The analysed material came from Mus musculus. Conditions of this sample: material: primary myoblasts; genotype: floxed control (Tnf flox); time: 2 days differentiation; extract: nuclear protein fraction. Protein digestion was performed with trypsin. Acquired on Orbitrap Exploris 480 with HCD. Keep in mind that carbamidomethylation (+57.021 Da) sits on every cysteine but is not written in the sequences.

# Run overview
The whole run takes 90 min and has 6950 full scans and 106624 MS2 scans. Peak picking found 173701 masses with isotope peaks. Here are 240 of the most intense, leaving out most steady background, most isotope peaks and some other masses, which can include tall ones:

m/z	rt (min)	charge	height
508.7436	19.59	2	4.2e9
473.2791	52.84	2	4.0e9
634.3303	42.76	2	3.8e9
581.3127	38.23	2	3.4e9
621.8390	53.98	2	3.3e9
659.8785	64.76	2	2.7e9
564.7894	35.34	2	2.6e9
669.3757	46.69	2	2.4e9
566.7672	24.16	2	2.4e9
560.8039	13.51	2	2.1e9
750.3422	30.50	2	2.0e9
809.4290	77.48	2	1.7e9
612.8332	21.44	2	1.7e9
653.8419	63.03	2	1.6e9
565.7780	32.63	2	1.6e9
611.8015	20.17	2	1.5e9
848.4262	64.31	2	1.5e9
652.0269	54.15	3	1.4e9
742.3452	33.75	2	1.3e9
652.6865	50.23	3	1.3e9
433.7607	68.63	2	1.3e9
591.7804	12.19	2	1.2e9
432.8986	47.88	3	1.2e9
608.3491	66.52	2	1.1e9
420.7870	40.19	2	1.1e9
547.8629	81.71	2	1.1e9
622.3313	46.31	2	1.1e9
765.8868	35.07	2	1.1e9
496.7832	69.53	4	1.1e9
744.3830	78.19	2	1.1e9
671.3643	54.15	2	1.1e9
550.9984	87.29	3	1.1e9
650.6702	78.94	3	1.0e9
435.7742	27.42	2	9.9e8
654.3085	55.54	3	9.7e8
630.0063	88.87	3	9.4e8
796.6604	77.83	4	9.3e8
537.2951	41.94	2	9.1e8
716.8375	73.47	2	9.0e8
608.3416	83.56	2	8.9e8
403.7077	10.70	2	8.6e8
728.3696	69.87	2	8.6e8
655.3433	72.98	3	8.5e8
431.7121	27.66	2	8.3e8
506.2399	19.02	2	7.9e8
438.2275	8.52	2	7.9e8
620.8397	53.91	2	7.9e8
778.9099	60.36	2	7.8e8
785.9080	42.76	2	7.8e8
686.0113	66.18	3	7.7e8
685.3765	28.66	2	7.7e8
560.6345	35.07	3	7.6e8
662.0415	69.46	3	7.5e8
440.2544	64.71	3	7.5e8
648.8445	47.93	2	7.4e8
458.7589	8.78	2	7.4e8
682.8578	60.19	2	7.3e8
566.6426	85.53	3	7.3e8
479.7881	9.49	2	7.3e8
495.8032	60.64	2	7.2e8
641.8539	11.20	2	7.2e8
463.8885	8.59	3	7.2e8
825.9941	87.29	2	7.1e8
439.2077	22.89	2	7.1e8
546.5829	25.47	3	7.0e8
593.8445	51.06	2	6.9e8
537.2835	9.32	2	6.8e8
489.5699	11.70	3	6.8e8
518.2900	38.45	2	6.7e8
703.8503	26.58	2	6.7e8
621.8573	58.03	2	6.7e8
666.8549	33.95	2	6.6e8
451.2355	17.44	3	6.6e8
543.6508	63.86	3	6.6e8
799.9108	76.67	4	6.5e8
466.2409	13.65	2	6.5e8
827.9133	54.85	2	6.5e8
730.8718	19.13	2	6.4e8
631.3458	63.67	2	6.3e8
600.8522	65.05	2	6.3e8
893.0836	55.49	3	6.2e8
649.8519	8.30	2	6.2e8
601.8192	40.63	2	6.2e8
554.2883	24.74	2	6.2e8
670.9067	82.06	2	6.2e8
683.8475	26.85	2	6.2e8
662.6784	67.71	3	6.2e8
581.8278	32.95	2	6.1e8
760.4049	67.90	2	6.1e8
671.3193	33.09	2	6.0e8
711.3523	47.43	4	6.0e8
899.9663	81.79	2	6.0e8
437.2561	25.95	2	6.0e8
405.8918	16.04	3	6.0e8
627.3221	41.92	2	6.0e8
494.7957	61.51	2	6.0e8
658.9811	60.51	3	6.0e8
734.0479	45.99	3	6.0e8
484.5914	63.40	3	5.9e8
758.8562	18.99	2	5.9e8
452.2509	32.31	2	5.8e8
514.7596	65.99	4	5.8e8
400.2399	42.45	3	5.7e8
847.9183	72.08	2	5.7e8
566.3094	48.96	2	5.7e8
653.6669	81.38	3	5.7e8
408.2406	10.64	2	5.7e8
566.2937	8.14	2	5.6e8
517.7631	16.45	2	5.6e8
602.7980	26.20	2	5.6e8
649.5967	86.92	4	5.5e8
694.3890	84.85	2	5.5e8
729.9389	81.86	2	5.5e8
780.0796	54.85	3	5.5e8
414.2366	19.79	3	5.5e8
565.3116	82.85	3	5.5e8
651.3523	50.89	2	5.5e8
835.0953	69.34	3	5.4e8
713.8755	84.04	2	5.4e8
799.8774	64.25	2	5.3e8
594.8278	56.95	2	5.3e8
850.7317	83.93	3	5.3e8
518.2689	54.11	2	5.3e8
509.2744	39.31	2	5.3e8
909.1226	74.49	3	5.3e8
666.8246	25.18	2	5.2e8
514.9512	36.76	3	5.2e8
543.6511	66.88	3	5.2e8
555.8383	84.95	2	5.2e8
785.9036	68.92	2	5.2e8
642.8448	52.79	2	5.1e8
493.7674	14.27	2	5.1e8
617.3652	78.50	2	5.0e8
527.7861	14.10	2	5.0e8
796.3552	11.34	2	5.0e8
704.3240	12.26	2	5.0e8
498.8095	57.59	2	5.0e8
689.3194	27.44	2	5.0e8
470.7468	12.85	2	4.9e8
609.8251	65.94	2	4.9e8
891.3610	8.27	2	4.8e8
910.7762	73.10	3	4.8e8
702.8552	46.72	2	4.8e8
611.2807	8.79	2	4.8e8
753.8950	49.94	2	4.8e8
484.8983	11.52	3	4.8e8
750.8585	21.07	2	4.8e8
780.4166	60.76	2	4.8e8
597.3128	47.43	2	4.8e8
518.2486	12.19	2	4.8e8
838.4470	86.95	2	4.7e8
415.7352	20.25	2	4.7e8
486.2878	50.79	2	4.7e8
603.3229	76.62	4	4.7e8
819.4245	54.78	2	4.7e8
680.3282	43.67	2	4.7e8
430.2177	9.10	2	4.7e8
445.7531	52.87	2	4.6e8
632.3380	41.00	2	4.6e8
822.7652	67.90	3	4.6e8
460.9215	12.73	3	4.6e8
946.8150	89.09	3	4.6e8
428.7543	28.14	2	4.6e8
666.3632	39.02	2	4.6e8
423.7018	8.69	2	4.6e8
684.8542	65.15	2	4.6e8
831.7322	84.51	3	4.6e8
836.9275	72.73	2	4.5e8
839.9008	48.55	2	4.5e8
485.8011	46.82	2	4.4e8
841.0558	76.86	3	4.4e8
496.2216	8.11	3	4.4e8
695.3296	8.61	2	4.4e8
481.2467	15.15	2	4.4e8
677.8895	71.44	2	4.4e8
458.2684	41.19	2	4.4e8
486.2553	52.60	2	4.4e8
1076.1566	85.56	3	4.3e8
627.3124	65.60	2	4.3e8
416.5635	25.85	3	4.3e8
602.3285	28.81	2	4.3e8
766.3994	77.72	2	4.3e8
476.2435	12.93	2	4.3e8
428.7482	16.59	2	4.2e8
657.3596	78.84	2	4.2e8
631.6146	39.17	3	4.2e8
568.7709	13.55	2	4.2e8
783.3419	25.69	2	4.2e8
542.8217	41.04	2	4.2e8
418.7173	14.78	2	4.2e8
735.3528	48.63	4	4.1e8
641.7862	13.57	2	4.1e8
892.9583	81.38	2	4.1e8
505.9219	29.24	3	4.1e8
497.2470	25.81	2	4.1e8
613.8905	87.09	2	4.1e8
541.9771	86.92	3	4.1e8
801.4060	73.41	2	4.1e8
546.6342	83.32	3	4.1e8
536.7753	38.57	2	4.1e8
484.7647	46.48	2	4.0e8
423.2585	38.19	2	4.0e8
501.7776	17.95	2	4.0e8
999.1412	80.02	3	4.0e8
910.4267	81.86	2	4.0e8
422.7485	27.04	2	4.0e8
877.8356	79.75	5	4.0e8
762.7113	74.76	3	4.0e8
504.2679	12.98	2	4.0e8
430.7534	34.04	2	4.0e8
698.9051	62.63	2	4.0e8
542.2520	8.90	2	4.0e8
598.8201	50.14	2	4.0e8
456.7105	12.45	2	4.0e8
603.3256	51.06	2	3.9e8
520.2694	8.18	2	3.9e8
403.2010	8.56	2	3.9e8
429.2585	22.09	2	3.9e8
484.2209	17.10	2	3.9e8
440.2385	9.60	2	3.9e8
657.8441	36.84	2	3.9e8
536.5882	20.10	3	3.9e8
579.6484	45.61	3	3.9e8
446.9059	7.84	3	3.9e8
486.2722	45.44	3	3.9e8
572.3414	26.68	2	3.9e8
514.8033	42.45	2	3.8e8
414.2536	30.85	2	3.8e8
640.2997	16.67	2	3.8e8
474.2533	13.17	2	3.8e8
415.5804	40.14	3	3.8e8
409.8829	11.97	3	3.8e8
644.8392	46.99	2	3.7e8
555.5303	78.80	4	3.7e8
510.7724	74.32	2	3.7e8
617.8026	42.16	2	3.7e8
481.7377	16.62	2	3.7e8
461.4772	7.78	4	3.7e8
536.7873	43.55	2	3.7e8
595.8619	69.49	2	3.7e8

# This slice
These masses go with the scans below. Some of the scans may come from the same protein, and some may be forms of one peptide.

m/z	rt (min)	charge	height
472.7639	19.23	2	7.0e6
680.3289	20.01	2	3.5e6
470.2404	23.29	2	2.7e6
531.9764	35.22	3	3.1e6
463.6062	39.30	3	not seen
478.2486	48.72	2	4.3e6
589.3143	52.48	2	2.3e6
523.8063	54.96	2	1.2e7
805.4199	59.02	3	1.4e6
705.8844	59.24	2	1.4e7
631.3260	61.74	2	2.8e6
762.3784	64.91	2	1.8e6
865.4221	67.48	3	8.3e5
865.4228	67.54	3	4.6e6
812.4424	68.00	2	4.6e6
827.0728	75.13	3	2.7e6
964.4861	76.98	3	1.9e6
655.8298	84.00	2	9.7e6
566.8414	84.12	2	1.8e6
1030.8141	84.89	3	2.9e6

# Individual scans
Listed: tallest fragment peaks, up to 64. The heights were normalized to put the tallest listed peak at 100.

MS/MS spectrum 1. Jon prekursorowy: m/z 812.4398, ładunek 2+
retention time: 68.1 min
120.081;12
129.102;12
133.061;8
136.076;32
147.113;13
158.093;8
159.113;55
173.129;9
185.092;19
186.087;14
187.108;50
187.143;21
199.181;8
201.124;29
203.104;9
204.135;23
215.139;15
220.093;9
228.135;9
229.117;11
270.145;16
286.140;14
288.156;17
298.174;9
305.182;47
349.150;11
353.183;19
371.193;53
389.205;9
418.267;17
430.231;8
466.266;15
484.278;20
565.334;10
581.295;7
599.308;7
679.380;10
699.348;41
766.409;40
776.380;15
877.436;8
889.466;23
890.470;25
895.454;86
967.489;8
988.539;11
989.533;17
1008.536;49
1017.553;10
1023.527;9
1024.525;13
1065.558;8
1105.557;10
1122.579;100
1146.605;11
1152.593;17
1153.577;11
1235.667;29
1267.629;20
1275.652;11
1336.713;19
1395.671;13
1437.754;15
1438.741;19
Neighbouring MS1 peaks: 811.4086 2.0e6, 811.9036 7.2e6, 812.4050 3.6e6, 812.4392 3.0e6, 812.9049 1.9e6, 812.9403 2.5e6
ID: SVTTLNIESNFITGK (probable)
Ions assigned: 147.113 y1+ | 204.135 y2+ | 305.182 y3+ | 418.267 y4+ | 565.334 y5+ | 679.380 y6+ | 766.409 y7+ | 895.454 y8+ | 1008.536 y9+ | 1122.579 y10+ | 1235.667 y11+ | 1336.713 y12+ | 1437.754 y13+ | 187.108 b2+ | 288.156 b3+ | 389.205 b4+ | 129.102 y1-H2O+ | 877.436 y8-H2O+ | 1105.557 y10-NH3+ | 270.145 b3-H2O+ | 371.193 b4-H2O+ | 484.278 b5-H2O+ | 599.308 b6-NH3+ | 159.113 a2+ | 173.129 int(VT-CO) | 185.092 int(TT-H2O) | 187.143 int(TL-CO) | 201.124 int(VT) | 203.104 int(TT) | 215.139 int(TL) | 228.135 int(LN) | 349.150 int(SNF) | 430.231 int(TTLN) | 120.081 imm(F)

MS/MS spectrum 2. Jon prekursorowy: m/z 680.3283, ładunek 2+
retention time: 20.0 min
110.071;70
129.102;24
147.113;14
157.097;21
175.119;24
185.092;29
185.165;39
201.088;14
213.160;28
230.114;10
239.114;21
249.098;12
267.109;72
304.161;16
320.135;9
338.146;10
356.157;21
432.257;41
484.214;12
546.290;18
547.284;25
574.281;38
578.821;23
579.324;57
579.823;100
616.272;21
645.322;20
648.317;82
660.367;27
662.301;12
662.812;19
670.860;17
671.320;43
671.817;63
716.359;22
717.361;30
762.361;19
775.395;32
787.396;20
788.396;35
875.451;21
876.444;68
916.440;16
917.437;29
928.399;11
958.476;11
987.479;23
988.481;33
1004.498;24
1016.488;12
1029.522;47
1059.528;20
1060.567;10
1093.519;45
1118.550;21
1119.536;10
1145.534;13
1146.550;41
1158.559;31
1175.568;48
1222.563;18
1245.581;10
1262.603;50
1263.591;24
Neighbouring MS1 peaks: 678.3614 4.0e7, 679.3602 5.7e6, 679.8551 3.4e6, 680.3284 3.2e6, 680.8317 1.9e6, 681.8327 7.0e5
ID: PSGNQTDLDGSLR (confident)
Ions assigned: 175.119 y1+ | 432.257 y4+ | 547.284 y5+ | 660.367 y6+ | 775.395 y7+ | 876.444 y8+ | 1004.498 y9+ | 1118.550 y10+ | 1175.568 y11+ | 1262.603 y12+ | 185.092 b2+ | 356.157 b4+ | 484.214 b5+ | 928.399 b9+ | 987.479 y9-NH3+ | 1245.581 y12-NH3+ | 338.146 b4-H2O+ | 157.097 a2+ | 671.320 parent-H2O++ | 671.817 parent-NH3++

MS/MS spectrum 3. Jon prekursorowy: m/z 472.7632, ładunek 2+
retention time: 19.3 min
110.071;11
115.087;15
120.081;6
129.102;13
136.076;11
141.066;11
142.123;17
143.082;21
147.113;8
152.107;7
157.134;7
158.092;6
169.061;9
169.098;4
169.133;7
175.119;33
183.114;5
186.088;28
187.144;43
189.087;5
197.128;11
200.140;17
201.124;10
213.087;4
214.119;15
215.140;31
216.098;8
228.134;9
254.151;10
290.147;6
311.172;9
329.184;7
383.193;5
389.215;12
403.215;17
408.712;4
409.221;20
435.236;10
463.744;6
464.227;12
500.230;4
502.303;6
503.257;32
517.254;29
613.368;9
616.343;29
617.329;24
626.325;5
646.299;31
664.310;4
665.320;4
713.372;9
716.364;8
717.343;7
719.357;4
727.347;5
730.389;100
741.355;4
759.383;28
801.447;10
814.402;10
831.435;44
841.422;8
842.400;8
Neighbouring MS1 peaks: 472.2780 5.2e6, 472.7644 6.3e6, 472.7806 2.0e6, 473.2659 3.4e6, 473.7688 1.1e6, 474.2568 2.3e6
ID: LTNLNVDR (confident)
Ions assigned: 175.119 y1+ | 290.147 y2+ | 389.215 y3+ | 503.257 y4+ | 616.343 y5+ | 730.389 y6+ | 831.435 y7+ | 215.140 b2+ | 329.184 b3+ | 158.092 y1-NH3+ | 814.402 y7-NH3+ | 197.128 b2-H2O+ | 311.172 b3-H2O+ | 187.144 a2+ | 200.140 int(NL-CO) | 214.119 int(NV) | 216.098 int(TN) | 228.134 int(NL)

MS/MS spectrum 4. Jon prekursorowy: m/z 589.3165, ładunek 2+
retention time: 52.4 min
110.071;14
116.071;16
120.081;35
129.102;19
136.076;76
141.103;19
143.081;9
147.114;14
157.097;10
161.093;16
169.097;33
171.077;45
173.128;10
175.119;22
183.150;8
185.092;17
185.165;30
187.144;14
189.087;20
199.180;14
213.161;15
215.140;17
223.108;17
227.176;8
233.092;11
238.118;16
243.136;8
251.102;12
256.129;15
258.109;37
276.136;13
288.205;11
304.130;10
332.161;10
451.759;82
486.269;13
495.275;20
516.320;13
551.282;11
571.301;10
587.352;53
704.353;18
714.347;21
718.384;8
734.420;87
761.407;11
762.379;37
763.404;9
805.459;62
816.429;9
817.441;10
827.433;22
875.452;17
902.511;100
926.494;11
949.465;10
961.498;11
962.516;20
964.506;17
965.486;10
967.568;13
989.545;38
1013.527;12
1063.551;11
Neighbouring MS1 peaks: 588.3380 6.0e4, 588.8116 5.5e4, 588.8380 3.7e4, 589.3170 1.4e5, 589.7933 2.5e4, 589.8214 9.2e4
ID: STSPAFAEVLR (confident)
Ions assigned: 175.119 y1+ | 288.205 y2+ | 516.320 y4+ | 587.352 y5+ | 734.420 y6+ | 805.459 y7+ | 902.511 y8+ | 451.759 y8++ | 989.545 y9+ | 495.275 y9++ | 189.087 b2+ | 486.269 y9-H2O++ | 171.077 b2-H2O+ | 258.109 b3-H2O+ | 161.093 a2+ | 141.103 int(PA-CO) | 157.097 int(SP-CO) | 169.097 int(PA) | 185.092 int(SP) | 185.165 int(VL-CO) | 213.161 int(VL) | 238.118 int(SPA-H2O) | 256.129 int(SPA) | 120.081 imm(F)

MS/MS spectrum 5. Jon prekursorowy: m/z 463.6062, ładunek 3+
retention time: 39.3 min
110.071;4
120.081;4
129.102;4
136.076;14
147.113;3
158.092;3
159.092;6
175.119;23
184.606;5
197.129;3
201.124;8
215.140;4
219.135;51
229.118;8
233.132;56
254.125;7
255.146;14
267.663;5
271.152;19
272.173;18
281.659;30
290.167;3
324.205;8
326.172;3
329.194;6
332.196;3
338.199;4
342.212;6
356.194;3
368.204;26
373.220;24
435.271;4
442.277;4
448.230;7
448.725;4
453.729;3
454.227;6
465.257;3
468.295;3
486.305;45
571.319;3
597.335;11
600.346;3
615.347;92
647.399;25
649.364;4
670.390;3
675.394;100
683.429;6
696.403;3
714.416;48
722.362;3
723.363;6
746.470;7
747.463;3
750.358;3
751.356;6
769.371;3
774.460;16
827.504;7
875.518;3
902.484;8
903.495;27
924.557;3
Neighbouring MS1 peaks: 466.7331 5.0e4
ID: NRPPPLVEITPR (confident)
Ions assigned: 175.119 y1+ | 272.173 y2+ | 373.220 y3+ | 486.305 y4+ | 615.347 y5+ | 714.416 y6+ | 827.504 y7+ | 924.557 y8+ | 271.152 b2+ | 368.204 b3+ | 184.606 b3++ | 465.257 b4+ | 233.132 b4++ | 281.659 b5++ | 675.394 b6+ | 338.199 b6++ | 774.460 b7+ | 158.092 y1-NH3+ | 255.146 y2-NH3+ | 356.194 y3-NH3+ | 468.295 y4-H2O+ | 597.335 y5-H2O+ | 696.403 y6-H2O+ | 254.125 b2-NH3+ | 448.230 b4-NH3+ | 329.194 b6-H2O++ | 647.399 a6+ | 746.470 a7+ | 197.129 int(IT-H2O) | 201.124 int(VE-CO) | 215.140 int(IT) | 229.118 int(VE)

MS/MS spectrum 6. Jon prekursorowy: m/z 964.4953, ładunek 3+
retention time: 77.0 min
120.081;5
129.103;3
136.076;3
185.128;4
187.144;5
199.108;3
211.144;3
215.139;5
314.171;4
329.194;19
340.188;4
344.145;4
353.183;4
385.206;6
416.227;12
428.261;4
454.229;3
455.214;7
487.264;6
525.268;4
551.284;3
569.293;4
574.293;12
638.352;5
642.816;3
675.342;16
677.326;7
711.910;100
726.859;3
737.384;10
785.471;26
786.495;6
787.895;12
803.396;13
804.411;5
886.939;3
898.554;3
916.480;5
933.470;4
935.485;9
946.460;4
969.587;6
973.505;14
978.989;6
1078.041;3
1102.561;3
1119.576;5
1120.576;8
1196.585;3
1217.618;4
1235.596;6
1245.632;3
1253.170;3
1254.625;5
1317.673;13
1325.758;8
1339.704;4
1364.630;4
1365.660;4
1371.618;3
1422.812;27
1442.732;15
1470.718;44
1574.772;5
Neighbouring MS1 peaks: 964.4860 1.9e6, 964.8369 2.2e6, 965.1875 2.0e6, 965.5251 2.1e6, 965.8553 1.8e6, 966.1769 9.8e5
ID: LAEAPSPAPTPSPTPLEDFGLQTSASPGR (probable)
Ions assigned: 329.194 y3+ | 416.227 y4+ | 487.264 y5+ | 574.293 y6+ | 675.342 y7+ | 803.396 y8+ | 916.480 y9+ | 973.505 y10+ | 1120.576 y11+ | 1235.596 y12+ | 1364.630 y13+ | 1574.772 y15+ | 787.895 y15++ | 886.939 y17++ | 978.989 y19++ | 1078.041 y21++ | 185.128 b2+ | 314.171 b3+ | 385.206 b4+ | 569.293 b6+ | 737.384 b8+ | 935.485 b10+ | 1119.576 b12+ | 1317.673 b14+ | 1102.561 y11-H2O+ | 1196.585 y24-H2O++ | 551.284 b6-H2O+ | 340.188 int(PLE) | 353.183 int(APSP) | 455.214 int(PLED) | 120.081 imm(F)

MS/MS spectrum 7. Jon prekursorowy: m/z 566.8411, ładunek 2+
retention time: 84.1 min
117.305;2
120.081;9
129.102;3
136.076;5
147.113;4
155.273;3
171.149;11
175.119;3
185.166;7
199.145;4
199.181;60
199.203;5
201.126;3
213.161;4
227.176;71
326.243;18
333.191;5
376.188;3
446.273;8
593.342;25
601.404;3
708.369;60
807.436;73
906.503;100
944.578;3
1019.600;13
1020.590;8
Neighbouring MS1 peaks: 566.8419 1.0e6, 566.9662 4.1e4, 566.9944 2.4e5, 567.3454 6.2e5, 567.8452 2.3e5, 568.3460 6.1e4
ID: ILVVDFLTGR (confident)
Ions assigned: 175.119 y1+ | 333.191 y3+ | 446.273 y4+ | 593.342 y5+ | 708.369 y6+ | 807.436 y7+ | 906.503 y8+ | 1019.600 y9+ | 227.176 b2+ | 326.243 b3+ | 199.181 a2+ | 171.149 int(VV-CO) | 185.166 int(LV-CO) | 199.145 int(VV) | 213.161 int(LV) | 376.188 int(DFL) | 120.081 imm(F)

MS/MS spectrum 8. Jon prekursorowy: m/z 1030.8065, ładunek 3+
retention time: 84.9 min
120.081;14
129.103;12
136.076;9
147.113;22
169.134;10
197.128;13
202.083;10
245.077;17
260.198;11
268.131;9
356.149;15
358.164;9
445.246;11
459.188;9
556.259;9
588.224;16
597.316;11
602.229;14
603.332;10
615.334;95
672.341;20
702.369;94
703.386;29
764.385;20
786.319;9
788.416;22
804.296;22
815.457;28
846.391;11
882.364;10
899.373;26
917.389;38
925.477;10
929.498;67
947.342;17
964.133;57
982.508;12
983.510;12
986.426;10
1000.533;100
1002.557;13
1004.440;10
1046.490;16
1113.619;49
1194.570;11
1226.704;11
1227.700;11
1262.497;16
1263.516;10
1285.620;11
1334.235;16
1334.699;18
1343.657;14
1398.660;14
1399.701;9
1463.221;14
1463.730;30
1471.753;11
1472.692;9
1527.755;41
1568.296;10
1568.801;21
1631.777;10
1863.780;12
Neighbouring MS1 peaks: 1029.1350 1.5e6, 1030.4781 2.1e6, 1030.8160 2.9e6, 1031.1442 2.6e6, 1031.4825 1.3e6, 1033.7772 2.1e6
ID: NSEQEDTLSEELDEDELLANLSPEELK via the M+1 peak (probable)
Ions assigned: 147.113 y1+ | 260.198 y2+ | 615.334 y5+ | 702.369 y6+ | 815.457 y7+ | 929.498 y8+ | 1000.533 y9+ | 1113.619 y10+ | 1226.704 y11+ | 202.083 b2+ | 459.188 b4+ | 588.224 b5+ | 804.296 b7+ | 917.389 b8+ | 1262.497 b11+ | 129.103 y1-H2O+ | 597.316 y5-H2O+ | 982.508 y9-H2O+ | 983.510 y9-NH3+ | 899.373 b8-H2O+ | 245.077 int(ED) | 356.149 int(PEE) | 358.164 int(ELD) | 1227.700 y11+ M+1

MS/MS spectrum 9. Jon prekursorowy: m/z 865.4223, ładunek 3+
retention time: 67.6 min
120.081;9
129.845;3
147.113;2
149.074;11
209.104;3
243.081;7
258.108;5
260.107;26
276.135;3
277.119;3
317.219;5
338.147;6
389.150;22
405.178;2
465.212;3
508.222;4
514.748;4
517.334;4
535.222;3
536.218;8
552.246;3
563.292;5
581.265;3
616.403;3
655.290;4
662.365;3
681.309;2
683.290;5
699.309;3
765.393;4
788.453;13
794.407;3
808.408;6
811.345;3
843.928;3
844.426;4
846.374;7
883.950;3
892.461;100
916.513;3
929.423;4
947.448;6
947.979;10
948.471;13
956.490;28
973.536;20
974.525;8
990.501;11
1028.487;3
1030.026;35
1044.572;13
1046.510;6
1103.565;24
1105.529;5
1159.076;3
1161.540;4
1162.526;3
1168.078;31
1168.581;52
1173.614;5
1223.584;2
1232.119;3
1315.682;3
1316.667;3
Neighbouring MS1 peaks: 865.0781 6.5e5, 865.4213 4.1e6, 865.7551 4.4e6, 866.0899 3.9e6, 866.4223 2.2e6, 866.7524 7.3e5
ID: MQEFFQPASGRPLDAQEVPFGSR (confident)
Ions assigned: 563.292 y5+ | 662.365 y6+ | 990.501 y9+ | 1105.529 y10+ | 1315.682 y12+ | 808.408 y15++ | 843.928 y16++ | 892.461 y17++ | 956.490 y18++ | 1030.026 y19++ | 1103.565 y20++ | 1168.078 y21++ | 1232.119 y22++ | 260.107 b2+ | 389.150 b3+ | 536.218 b4+ | 683.290 b5+ | 811.345 b6+ | 883.950 y17-NH3++ | 947.979 y18-NH3++ | 1159.076 y21-H2O++ | 1223.584 y22-NH3++ | 243.081 b2-NH3+ | 508.222 a4+ | 655.290 a5+ | 258.108 int(QE) | 276.135 int(FQ) | 277.119 int(EF) | 405.178 int(QEF) | 552.246 int(QEFF) | 120.081 imm(F) | 844.426 y16++ M+1 | 1168.581 y21++ M+1
Further peaks fit a co-eluting peptide: AHEPTYFTVDCTEAGQGDVSIGIK/3 at m/z 865.74, with 147.113 y1+ | 209.104 b2+ | 317.219 y3+ | 338.147 b3+ | 517.334 y5+ | 616.403 y6+ | 699.309 b6+ | 788.453 y8+ | 846.374 b7+ | 916.513 y9+ | 973.536 y10+ | 1044.572 y11+ | 1173.614 y12+

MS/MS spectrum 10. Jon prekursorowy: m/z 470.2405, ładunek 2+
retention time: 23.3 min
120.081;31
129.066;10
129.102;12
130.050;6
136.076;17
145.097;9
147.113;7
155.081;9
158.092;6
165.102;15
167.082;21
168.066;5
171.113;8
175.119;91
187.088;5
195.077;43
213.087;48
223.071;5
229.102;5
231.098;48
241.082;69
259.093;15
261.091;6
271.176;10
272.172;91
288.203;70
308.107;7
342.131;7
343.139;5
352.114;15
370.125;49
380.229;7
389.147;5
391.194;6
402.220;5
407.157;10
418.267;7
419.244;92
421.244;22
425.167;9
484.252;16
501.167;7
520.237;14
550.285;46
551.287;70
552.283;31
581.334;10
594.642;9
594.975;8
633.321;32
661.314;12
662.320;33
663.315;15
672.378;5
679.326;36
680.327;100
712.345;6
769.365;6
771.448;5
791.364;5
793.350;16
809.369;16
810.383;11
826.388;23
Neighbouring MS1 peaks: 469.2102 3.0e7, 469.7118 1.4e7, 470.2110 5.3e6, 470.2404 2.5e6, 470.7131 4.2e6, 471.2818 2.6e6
ID: LGGPMPDPR (confident)
Ions assigned: 175.119 y1+ | 272.172 y2+ | 484.252 y4+ | 712.345 y6+ | 769.365 y7+ | 826.388 y8+ | 171.113 b2+ | 158.092 y1-NH3+ | 809.369 y8-NH3+

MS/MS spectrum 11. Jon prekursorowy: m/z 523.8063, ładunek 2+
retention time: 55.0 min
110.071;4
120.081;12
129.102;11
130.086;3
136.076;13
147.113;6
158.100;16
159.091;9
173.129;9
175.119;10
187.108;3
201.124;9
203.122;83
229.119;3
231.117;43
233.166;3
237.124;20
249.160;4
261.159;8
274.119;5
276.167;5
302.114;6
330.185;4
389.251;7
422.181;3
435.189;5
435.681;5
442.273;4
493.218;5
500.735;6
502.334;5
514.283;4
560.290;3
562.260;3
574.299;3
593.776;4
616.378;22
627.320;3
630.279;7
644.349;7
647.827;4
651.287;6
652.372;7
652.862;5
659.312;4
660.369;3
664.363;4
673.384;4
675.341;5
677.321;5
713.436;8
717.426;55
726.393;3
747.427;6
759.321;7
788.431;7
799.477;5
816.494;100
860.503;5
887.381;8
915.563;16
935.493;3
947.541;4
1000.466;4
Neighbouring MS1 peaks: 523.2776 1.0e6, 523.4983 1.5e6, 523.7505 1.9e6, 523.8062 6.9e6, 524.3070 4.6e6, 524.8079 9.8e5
ID: MVVTNLLTR (confident)
Ions assigned: 175.119 y1+ | 276.167 y2+ | 389.251 y3+ | 502.334 y4+ | 616.378 y5+ | 717.426 y6+ | 816.494 y7+ | 915.563 y8+ | 231.117 b2+ | 330.185 b3+ | 203.122 a2+ | 173.129 int(VT-CO) | 201.124 int(VT)

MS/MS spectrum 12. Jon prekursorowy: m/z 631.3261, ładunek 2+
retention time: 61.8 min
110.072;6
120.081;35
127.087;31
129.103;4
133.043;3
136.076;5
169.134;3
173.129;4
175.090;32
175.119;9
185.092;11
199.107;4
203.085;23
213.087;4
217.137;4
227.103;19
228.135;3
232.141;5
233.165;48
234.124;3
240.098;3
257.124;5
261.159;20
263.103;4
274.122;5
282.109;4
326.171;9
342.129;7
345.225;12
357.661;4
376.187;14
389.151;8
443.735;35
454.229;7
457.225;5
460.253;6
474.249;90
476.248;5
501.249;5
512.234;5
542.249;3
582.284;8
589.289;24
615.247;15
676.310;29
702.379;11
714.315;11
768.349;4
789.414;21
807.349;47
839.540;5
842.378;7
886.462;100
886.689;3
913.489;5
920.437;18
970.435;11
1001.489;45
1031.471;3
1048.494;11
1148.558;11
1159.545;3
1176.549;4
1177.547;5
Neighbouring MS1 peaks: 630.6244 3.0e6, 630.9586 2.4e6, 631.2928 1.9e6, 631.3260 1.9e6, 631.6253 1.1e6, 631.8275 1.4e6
ID: LFDPSLEDIGR (confident)
Ions assigned: 175.119 y1+ | 232.141 y2+ | 345.225 y3+ | 460.253 y4+ | 589.289 y5+ | 702.379 y6+ | 789.414 y7+ | 886.462 y8+ | 443.735 y8++ | 1001.489 y9+ | 501.249 y9++ | 1148.558 y10+ | 261.159 b2+ | 376.187 b3+ | 233.165 a2+ | 185.092 int(PS) | 213.087 int(DP) | 263.103 int(FD) | 542.249 int(PSLED) | 120.081 imm(F)
Further peaks fit a co-eluting peptide: AMADPEVQQIMSDPAMR/3 at m/z 630.62, with 203.085 b2+ | 274.122 b3+ | 389.151 b4+ | 474.249 y4+ | 615.247 b6+ | 676.310 y6+ | 714.315 b7+ | 807.349 y7+ | 920.437 y8+ | 970.435 b9+ | 1048.494 y9+ | 1176.549 y10+

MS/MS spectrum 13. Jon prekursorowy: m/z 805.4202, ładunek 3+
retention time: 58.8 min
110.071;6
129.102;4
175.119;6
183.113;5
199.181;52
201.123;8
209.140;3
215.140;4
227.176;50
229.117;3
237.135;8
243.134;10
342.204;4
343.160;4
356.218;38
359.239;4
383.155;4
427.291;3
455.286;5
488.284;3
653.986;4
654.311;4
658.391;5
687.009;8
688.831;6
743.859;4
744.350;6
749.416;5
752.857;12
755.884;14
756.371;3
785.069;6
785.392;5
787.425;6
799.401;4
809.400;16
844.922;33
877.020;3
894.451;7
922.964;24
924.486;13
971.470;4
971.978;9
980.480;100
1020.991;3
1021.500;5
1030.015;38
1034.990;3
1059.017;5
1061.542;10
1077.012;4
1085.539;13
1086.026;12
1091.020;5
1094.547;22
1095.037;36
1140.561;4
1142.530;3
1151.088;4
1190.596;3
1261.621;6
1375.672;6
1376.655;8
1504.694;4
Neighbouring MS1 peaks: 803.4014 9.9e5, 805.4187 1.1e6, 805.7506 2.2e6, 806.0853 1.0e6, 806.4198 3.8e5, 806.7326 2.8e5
ID: LLEVN[+0.9840]GVALQDAEHHEAVEALR (confident)
Ions assigned: 175.119 y1+ | 359.239 y3+ | 488.284 y4+ | 658.391 y6+ | 787.425 y7+ | 924.486 y8+ | 1061.542 y9+ | 1190.596 y10+ | 1261.621 y11+ | 1376.655 y12+ | 688.831 y12++ | 1504.694 y13+ | 752.857 y13++ | 809.400 y14++ | 844.922 y15++ | 894.451 y16++ | 922.964 y17++ | 980.480 y18++ | 1030.015 y19++ | 687.009 y19+++ | 1094.547 y20++ | 1151.088 y21++ | 227.176 b2+ | 356.218 b3+ | 455.286 b4+ | 743.859 y13-H2O++ | 744.350 y13-NH3++ | 971.470 y18-H2O++ | 971.978 y18-NH3++ | 1020.991 y19-H2O++ | 1021.500 y19-NH3++ | 1085.539 y20-H2O++ | 1086.026 y20-NH3++ | 199.181 a2+ | 427.291 a4+ | 799.401 parent-H2O+++ | 201.123 int(EV-CO) | 215.140 int(LE-CO) | 229.117 int(EV) | 243.134 int(LE) | 342.204 int(LEV) | 343.160 int(N[+0.9840]GVA) | 110.071 imm(H)

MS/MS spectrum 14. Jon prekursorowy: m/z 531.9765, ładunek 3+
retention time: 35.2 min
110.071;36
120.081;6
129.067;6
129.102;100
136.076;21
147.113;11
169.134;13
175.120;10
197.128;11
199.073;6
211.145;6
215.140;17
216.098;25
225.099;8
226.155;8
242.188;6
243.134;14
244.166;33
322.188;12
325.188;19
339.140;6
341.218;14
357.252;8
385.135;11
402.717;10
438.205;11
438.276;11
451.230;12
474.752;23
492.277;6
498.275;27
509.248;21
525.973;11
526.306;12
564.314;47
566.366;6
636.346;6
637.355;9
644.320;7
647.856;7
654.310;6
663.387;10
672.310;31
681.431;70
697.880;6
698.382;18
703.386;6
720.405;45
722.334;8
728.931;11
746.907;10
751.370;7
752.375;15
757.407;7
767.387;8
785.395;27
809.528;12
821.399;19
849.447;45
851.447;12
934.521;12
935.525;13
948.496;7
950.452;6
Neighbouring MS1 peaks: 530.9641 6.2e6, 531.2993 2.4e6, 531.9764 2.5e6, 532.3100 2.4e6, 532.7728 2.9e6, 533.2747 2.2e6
ID: HSNVAYLKPVQLPK (confident)
Ions assigned: 147.113 y1+ | 244.166 y2+ | 357.252 y3+ | 681.431 y6+ | 341.218 y6++ | 809.528 y7+ | 728.931 y13++ | 225.099 b2+ | 339.140 b3+ | 438.205 b4+ | 509.248 b5+ | 672.310 b6+ | 785.395 b7+ | 129.102 y1-H2O+ | 226.155 y2-H2O+ | 654.310 b6-H2O+ | 767.387 b7-H2O+ | 644.320 a6+ | 525.973 parent-H2O+++ | 526.306 parent-NH3+++ | 325.188 int(PVQ) | 110.071 imm(H) | 136.076 imm(Y)
Further peaks fit a co-eluting peptide: TNEGVIEFR/2 at m/z 532.77, with 175.120 y1+ | 216.098 b2+ | 322.188 y2+ | 451.230 y3+ | 564.314 y4+ | 663.387 y5+ | 720.405 y6+ | 849.447 y7+

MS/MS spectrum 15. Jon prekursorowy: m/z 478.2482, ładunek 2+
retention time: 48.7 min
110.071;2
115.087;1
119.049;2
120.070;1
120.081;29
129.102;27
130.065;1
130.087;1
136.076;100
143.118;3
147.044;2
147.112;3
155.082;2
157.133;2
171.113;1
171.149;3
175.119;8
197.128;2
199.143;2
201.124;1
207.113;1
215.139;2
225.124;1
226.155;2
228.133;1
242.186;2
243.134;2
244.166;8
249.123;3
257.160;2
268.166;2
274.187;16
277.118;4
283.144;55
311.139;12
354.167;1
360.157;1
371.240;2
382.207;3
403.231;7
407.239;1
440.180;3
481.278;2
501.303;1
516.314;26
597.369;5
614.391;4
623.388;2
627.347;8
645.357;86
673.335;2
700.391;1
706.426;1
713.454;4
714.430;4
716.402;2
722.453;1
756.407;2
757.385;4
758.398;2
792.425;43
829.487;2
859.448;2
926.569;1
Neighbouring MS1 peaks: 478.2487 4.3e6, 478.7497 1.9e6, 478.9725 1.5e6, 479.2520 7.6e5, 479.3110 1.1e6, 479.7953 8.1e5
ID: YFELEVR (confident)
Ions assigned: 175.119 y1+ | 274.187 y2+ | 403.231 y3+ | 516.314 y4+ | 645.357 y5+ | 792.425 y6+ | 311.139 b2+ | 440.180 b3+ | 257.160 y2-NH3+ | 627.347 y5-H2O+ | 283.144 a2+ | 215.139 int(EL-CO) | 225.124 int(EL-H2O) | 243.134 int(EL) | 249.123 int(FE-CO) | 277.118 int(FE) | 120.081 imm(F) | 136.076 imm(Y)

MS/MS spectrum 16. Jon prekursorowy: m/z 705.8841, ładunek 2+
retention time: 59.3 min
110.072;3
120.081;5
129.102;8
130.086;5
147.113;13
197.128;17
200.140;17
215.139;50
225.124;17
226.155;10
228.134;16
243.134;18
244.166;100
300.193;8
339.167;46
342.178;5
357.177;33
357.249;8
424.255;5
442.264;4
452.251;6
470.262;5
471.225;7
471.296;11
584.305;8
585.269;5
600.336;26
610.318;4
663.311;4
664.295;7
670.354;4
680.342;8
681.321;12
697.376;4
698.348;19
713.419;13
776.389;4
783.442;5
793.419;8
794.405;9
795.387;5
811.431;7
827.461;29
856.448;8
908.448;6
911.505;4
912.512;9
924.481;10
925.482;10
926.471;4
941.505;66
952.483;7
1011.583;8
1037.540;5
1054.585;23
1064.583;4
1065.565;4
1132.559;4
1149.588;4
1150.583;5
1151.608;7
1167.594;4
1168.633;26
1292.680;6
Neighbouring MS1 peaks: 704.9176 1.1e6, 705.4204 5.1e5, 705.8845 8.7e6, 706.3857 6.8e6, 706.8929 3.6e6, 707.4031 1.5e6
ID: ELNLNNIENIPK (confident)
Ions assigned: 147.113 y1+ | 244.166 y2+ | 357.249 y3+ | 471.296 y4+ | 600.336 y5+ | 713.419 y6+ | 827.461 y7+ | 941.505 y8+ | 1054.585 y9+ | 1168.633 y10+ | 243.134 b2+ | 357.177 b3+ | 470.262 b4+ | 584.305 b5+ | 698.348 b6+ | 811.431 b7+ | 1167.594 b10+ | 129.102 y1-H2O+ | 130.086 y1-NH3+ | 226.155 y2-H2O+ | 924.481 y8-NH3+ | 1151.608 y10-NH3+ | 225.124 b2-H2O+ | 339.167 b3-H2O+ | 452.251 b4-H2O+ | 680.342 b6-H2O+ | 681.321 b6-NH3+ | 793.419 b7-H2O+ | 794.405 b7-NH3+ | 1149.588 b10-H2O+ | 1150.583 b10-NH3+ | 215.139 a2+ | 442.264 a4+ | 670.354 a6+ | 783.442 a7+ | 697.376 parent-NH3++ | 200.140 int(LN-CO) | 228.134 int(LN) | 342.178 int(NLN) | 925.482 y8-NH3+ M+1

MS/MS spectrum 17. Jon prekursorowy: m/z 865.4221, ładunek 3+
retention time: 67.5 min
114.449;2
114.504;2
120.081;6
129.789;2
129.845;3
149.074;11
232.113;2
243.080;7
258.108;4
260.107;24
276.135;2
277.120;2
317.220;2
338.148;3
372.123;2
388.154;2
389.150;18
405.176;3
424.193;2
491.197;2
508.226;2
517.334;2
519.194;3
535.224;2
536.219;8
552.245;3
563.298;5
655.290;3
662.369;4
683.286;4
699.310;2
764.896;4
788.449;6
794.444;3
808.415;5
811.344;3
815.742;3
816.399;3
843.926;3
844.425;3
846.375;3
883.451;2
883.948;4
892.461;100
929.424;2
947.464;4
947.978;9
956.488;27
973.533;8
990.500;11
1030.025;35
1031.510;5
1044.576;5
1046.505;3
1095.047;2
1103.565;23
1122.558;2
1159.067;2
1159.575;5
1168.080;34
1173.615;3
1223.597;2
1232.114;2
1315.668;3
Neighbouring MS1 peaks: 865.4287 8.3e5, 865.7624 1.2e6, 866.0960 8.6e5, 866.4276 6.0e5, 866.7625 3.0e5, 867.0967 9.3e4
The same precursor as scan 9 and at about the same time. The peaks in common include scan 9's y15++, y16++, y17++, y18++, y19++, y20++, y21++ and y22++.
ID: MQEFFQPASGRPLDAQEVPFGSR (confident)
Ions assigned: 563.298 y5+ | 662.369 y6+ | 990.500 y9+ | 1315.668 y12+ | 764.896 y14++ | 808.415 y15++ | 843.926 y16++ | 892.461 y17++ | 956.488 y18++ | 1030.025 y19++ | 1103.565 y20++ | 1168.080 y21++ | 1232.114 y22++ | 260.107 b2+ | 389.150 b3+ | 536.219 b4+ | 683.286 b5+ | 811.344 b6+ | 883.451 y17-H2O++ | 883.948 y17-NH3++ | 947.978 y18-NH3++ | 1095.047 y20-NH3++ | 1159.067 y21-H2O++ | 1159.575 y21-NH3++ | 1223.597 y22-NH3++ | 243.080 b2-NH3+ | 372.123 b3-NH3+ | 519.194 b4-NH3+ | 232.113 a2+ | 508.226 a4+ | 655.290 a5+ | 258.108 int(QE) | 276.135 int(FQ) | 277.120 int(EF) | 405.176 int(QEF) | 552.245 int(QEFF) | 120.081 imm(F) | 844.425 y16++ M+1
Further peaks fit a co-eluting peptide: AHEPTYFTVDCTEAGQGDVSIGIK/3 at m/z 865.74, with 317.220 y3+ | 338.148 b3+ | 517.334 y5+ | 699.310 b6+ | 788.449 y8+ | 846.375 b7+ | 973.533 y10+ | 1044.576 y11+ | 1173.615 y12+

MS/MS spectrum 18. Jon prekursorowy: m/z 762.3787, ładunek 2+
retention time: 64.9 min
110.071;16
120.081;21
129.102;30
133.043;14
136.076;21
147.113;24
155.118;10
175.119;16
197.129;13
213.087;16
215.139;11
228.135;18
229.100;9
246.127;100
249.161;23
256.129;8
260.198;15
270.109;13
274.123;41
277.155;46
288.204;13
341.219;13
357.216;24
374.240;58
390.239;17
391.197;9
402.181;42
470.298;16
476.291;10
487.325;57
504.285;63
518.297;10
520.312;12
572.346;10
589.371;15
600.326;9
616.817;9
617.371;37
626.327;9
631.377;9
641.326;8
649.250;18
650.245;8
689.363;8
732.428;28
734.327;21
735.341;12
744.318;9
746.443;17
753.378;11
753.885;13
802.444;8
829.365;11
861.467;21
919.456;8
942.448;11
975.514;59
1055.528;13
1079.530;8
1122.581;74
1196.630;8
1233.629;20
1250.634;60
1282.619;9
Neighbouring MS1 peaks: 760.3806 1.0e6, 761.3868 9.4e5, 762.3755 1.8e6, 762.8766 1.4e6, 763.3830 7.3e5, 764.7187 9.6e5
ID: CLQFNETLTELR (confident)
Ions assigned: 175.119 y1+ | 288.204 y2+ | 518.297 y4+ | 631.377 y5+ | 732.428 y6+ | 861.467 y7+ | 975.514 y8+ | 1122.581 y9+ | 1250.634 y10+ | 274.123 b2+ | 402.181 b3+ | 1233.629 y10-NH3+ | 616.817 y10-H2O++ | 133.043 a1+ | 246.127 a2+ | 753.378 parent-H2O++ | 120.081 imm(F) | 753.885 parent-H2O++ M+1

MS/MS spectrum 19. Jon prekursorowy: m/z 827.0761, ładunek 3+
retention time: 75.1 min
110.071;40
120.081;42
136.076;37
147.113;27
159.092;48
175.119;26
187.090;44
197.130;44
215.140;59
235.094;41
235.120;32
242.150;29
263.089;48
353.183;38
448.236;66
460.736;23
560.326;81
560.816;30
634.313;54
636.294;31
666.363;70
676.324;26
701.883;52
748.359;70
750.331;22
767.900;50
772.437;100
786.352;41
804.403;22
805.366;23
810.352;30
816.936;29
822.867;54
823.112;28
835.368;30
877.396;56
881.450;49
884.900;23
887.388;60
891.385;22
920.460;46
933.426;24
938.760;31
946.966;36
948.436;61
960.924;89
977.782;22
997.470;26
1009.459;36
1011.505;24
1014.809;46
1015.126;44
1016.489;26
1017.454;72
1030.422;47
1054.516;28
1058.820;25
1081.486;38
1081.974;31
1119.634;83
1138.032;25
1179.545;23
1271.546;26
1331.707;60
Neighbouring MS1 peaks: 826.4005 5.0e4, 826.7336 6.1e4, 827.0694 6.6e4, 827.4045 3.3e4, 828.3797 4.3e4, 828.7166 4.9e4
ID: ELQSEMEVMAPDPHLPVGMIQK (probable)
Ions assigned: 147.113 y1+ | 772.437 y7+ | 1119.634 y10+ | 560.326 y10++ | 1331.707 y12+ | 666.363 y12++ | 701.883 y13++ | 816.936 y15++ | 881.450 y16++ | 946.966 y17++ | 1011.505 y18++ | 353.183 b3-H2O+ | 215.140 a2+ | 110.071 imm(H)
Further peaks fit a co-eluting peptide: MMLDHCLELQLFHRDCEQAENWMAAR/4 at m/z 826.87, with 175.119 y1+ | 263.089 b2+ | 448.236 y4+ | 634.313 y5+ | 748.359 y6+ | 877.396 y7+ | 948.436 y8+ | 1030.422 b8+

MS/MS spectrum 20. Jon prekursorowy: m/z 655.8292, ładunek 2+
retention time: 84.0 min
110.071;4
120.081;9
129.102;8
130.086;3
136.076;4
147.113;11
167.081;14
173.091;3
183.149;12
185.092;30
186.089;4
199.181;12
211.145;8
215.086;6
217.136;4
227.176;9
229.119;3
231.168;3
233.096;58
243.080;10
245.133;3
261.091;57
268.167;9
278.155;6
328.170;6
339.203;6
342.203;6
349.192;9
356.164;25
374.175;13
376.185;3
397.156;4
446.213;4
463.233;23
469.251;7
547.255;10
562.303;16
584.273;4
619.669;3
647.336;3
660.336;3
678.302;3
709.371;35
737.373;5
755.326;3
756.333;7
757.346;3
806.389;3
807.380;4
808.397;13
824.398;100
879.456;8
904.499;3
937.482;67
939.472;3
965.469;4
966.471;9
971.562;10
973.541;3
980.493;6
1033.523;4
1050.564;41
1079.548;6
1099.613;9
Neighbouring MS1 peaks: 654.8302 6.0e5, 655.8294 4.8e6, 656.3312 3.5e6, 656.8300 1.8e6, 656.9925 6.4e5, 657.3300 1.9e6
ID: EMLLDFVNAMK (confident)
Ions assigned: 147.113 y1+ | 278.155 y2+ | 349.192 y3+ | 463.233 y4+ | 562.303 y5+ | 709.371 y6+ | 824.398 y7+ | 937.482 y8+ | 1050.564 y9+ | 261.091 b2+ | 374.175 b3+ | 129.102 y1-H2O+ | 130.086 y1-NH3+ | 806.389 y7-H2O+ | 243.080 b2-H2O+ | 356.164 b3-H2O+ | 584.273 b5-H2O+ | 233.096 a2+ | 186.089 int(NA) | 199.181 int(LL-CO) | 217.136 int(ML-CO) | 227.176 int(LL) | 229.119 int(LD) | 245.133 int(ML) | 342.203 int(LLD) | 376.185 int(LDF) | 120.081 imm(F)

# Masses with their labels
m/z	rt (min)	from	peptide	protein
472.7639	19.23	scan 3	LTNLNVDR	Scrib
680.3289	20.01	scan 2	PSGNQTDLDGSLR	Lmod3
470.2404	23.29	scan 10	LGGPMPDPR	Lmod3
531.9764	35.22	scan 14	HSNVAYLKPVQLPK	Lmod3
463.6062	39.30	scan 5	NRPPPLVEITPR	Lmod3
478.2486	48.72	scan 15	YFELEVR	Scrib
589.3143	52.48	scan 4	STSPAFAEVLR	Gtpbp8
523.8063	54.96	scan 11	MVVTNLLTR	Lmod3
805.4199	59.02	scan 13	LLEVN[+0.9840]GVALQDAEHHEAVEALR	Scrib
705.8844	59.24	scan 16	ELNLNNIENIPK	Lmod3
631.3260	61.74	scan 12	LFDPSLEDIGR	Gtpbp8
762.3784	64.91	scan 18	CLQFNETLTELR	Lmod3
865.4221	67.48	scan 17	MQEFFQPASGRPLDAQEVPFGSR	Lmod3
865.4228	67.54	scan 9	MQEFFQPASGRPLDAQEVPFGSR	Lmod3
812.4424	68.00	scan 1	SVTTLNIESNFITGK	Lmod3
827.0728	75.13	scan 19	ELQSEMEVMAPDPHLPVGMIQK	Lmod3
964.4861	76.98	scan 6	LAEAPSPAPTPSPTPLEDFGLQTSASPGR	Scrib
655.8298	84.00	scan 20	EMLLDFVNAMK	Lmod3
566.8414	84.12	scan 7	ILVVDFLTGR	Ercc4
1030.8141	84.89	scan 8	NSEQEDTLSEELDEDELLANLSPEELK via the M+1 peak	Lmod3

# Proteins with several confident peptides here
- Scans 1, 2, 5, 8, 9, 10, 11, 14, 16, 17, 18, 19 and 20: 12 peptides of Leiomodin-3 (Lmod3, E9QA62). These scans cover residues 7-55, 245-257, 268-290, 322-336, 344-355, 395-403, 445-476, 535-546 and 555-568 of its 571 residues.
- Scans 3, 6, 13 and 15: 4 peptides of Protein scribble homolog (Scrib, Q80U72). These scans cover residues 314-321, 766-787, 1371-1377 and 1546-1574 of its 1665 residues.
- Scans 4 and 12: 2 peptides of GTP-binding protein 8 (Gtpbp8, Q9CY28). These scans cover residues 28-38 and 71-81 of its 285 residues.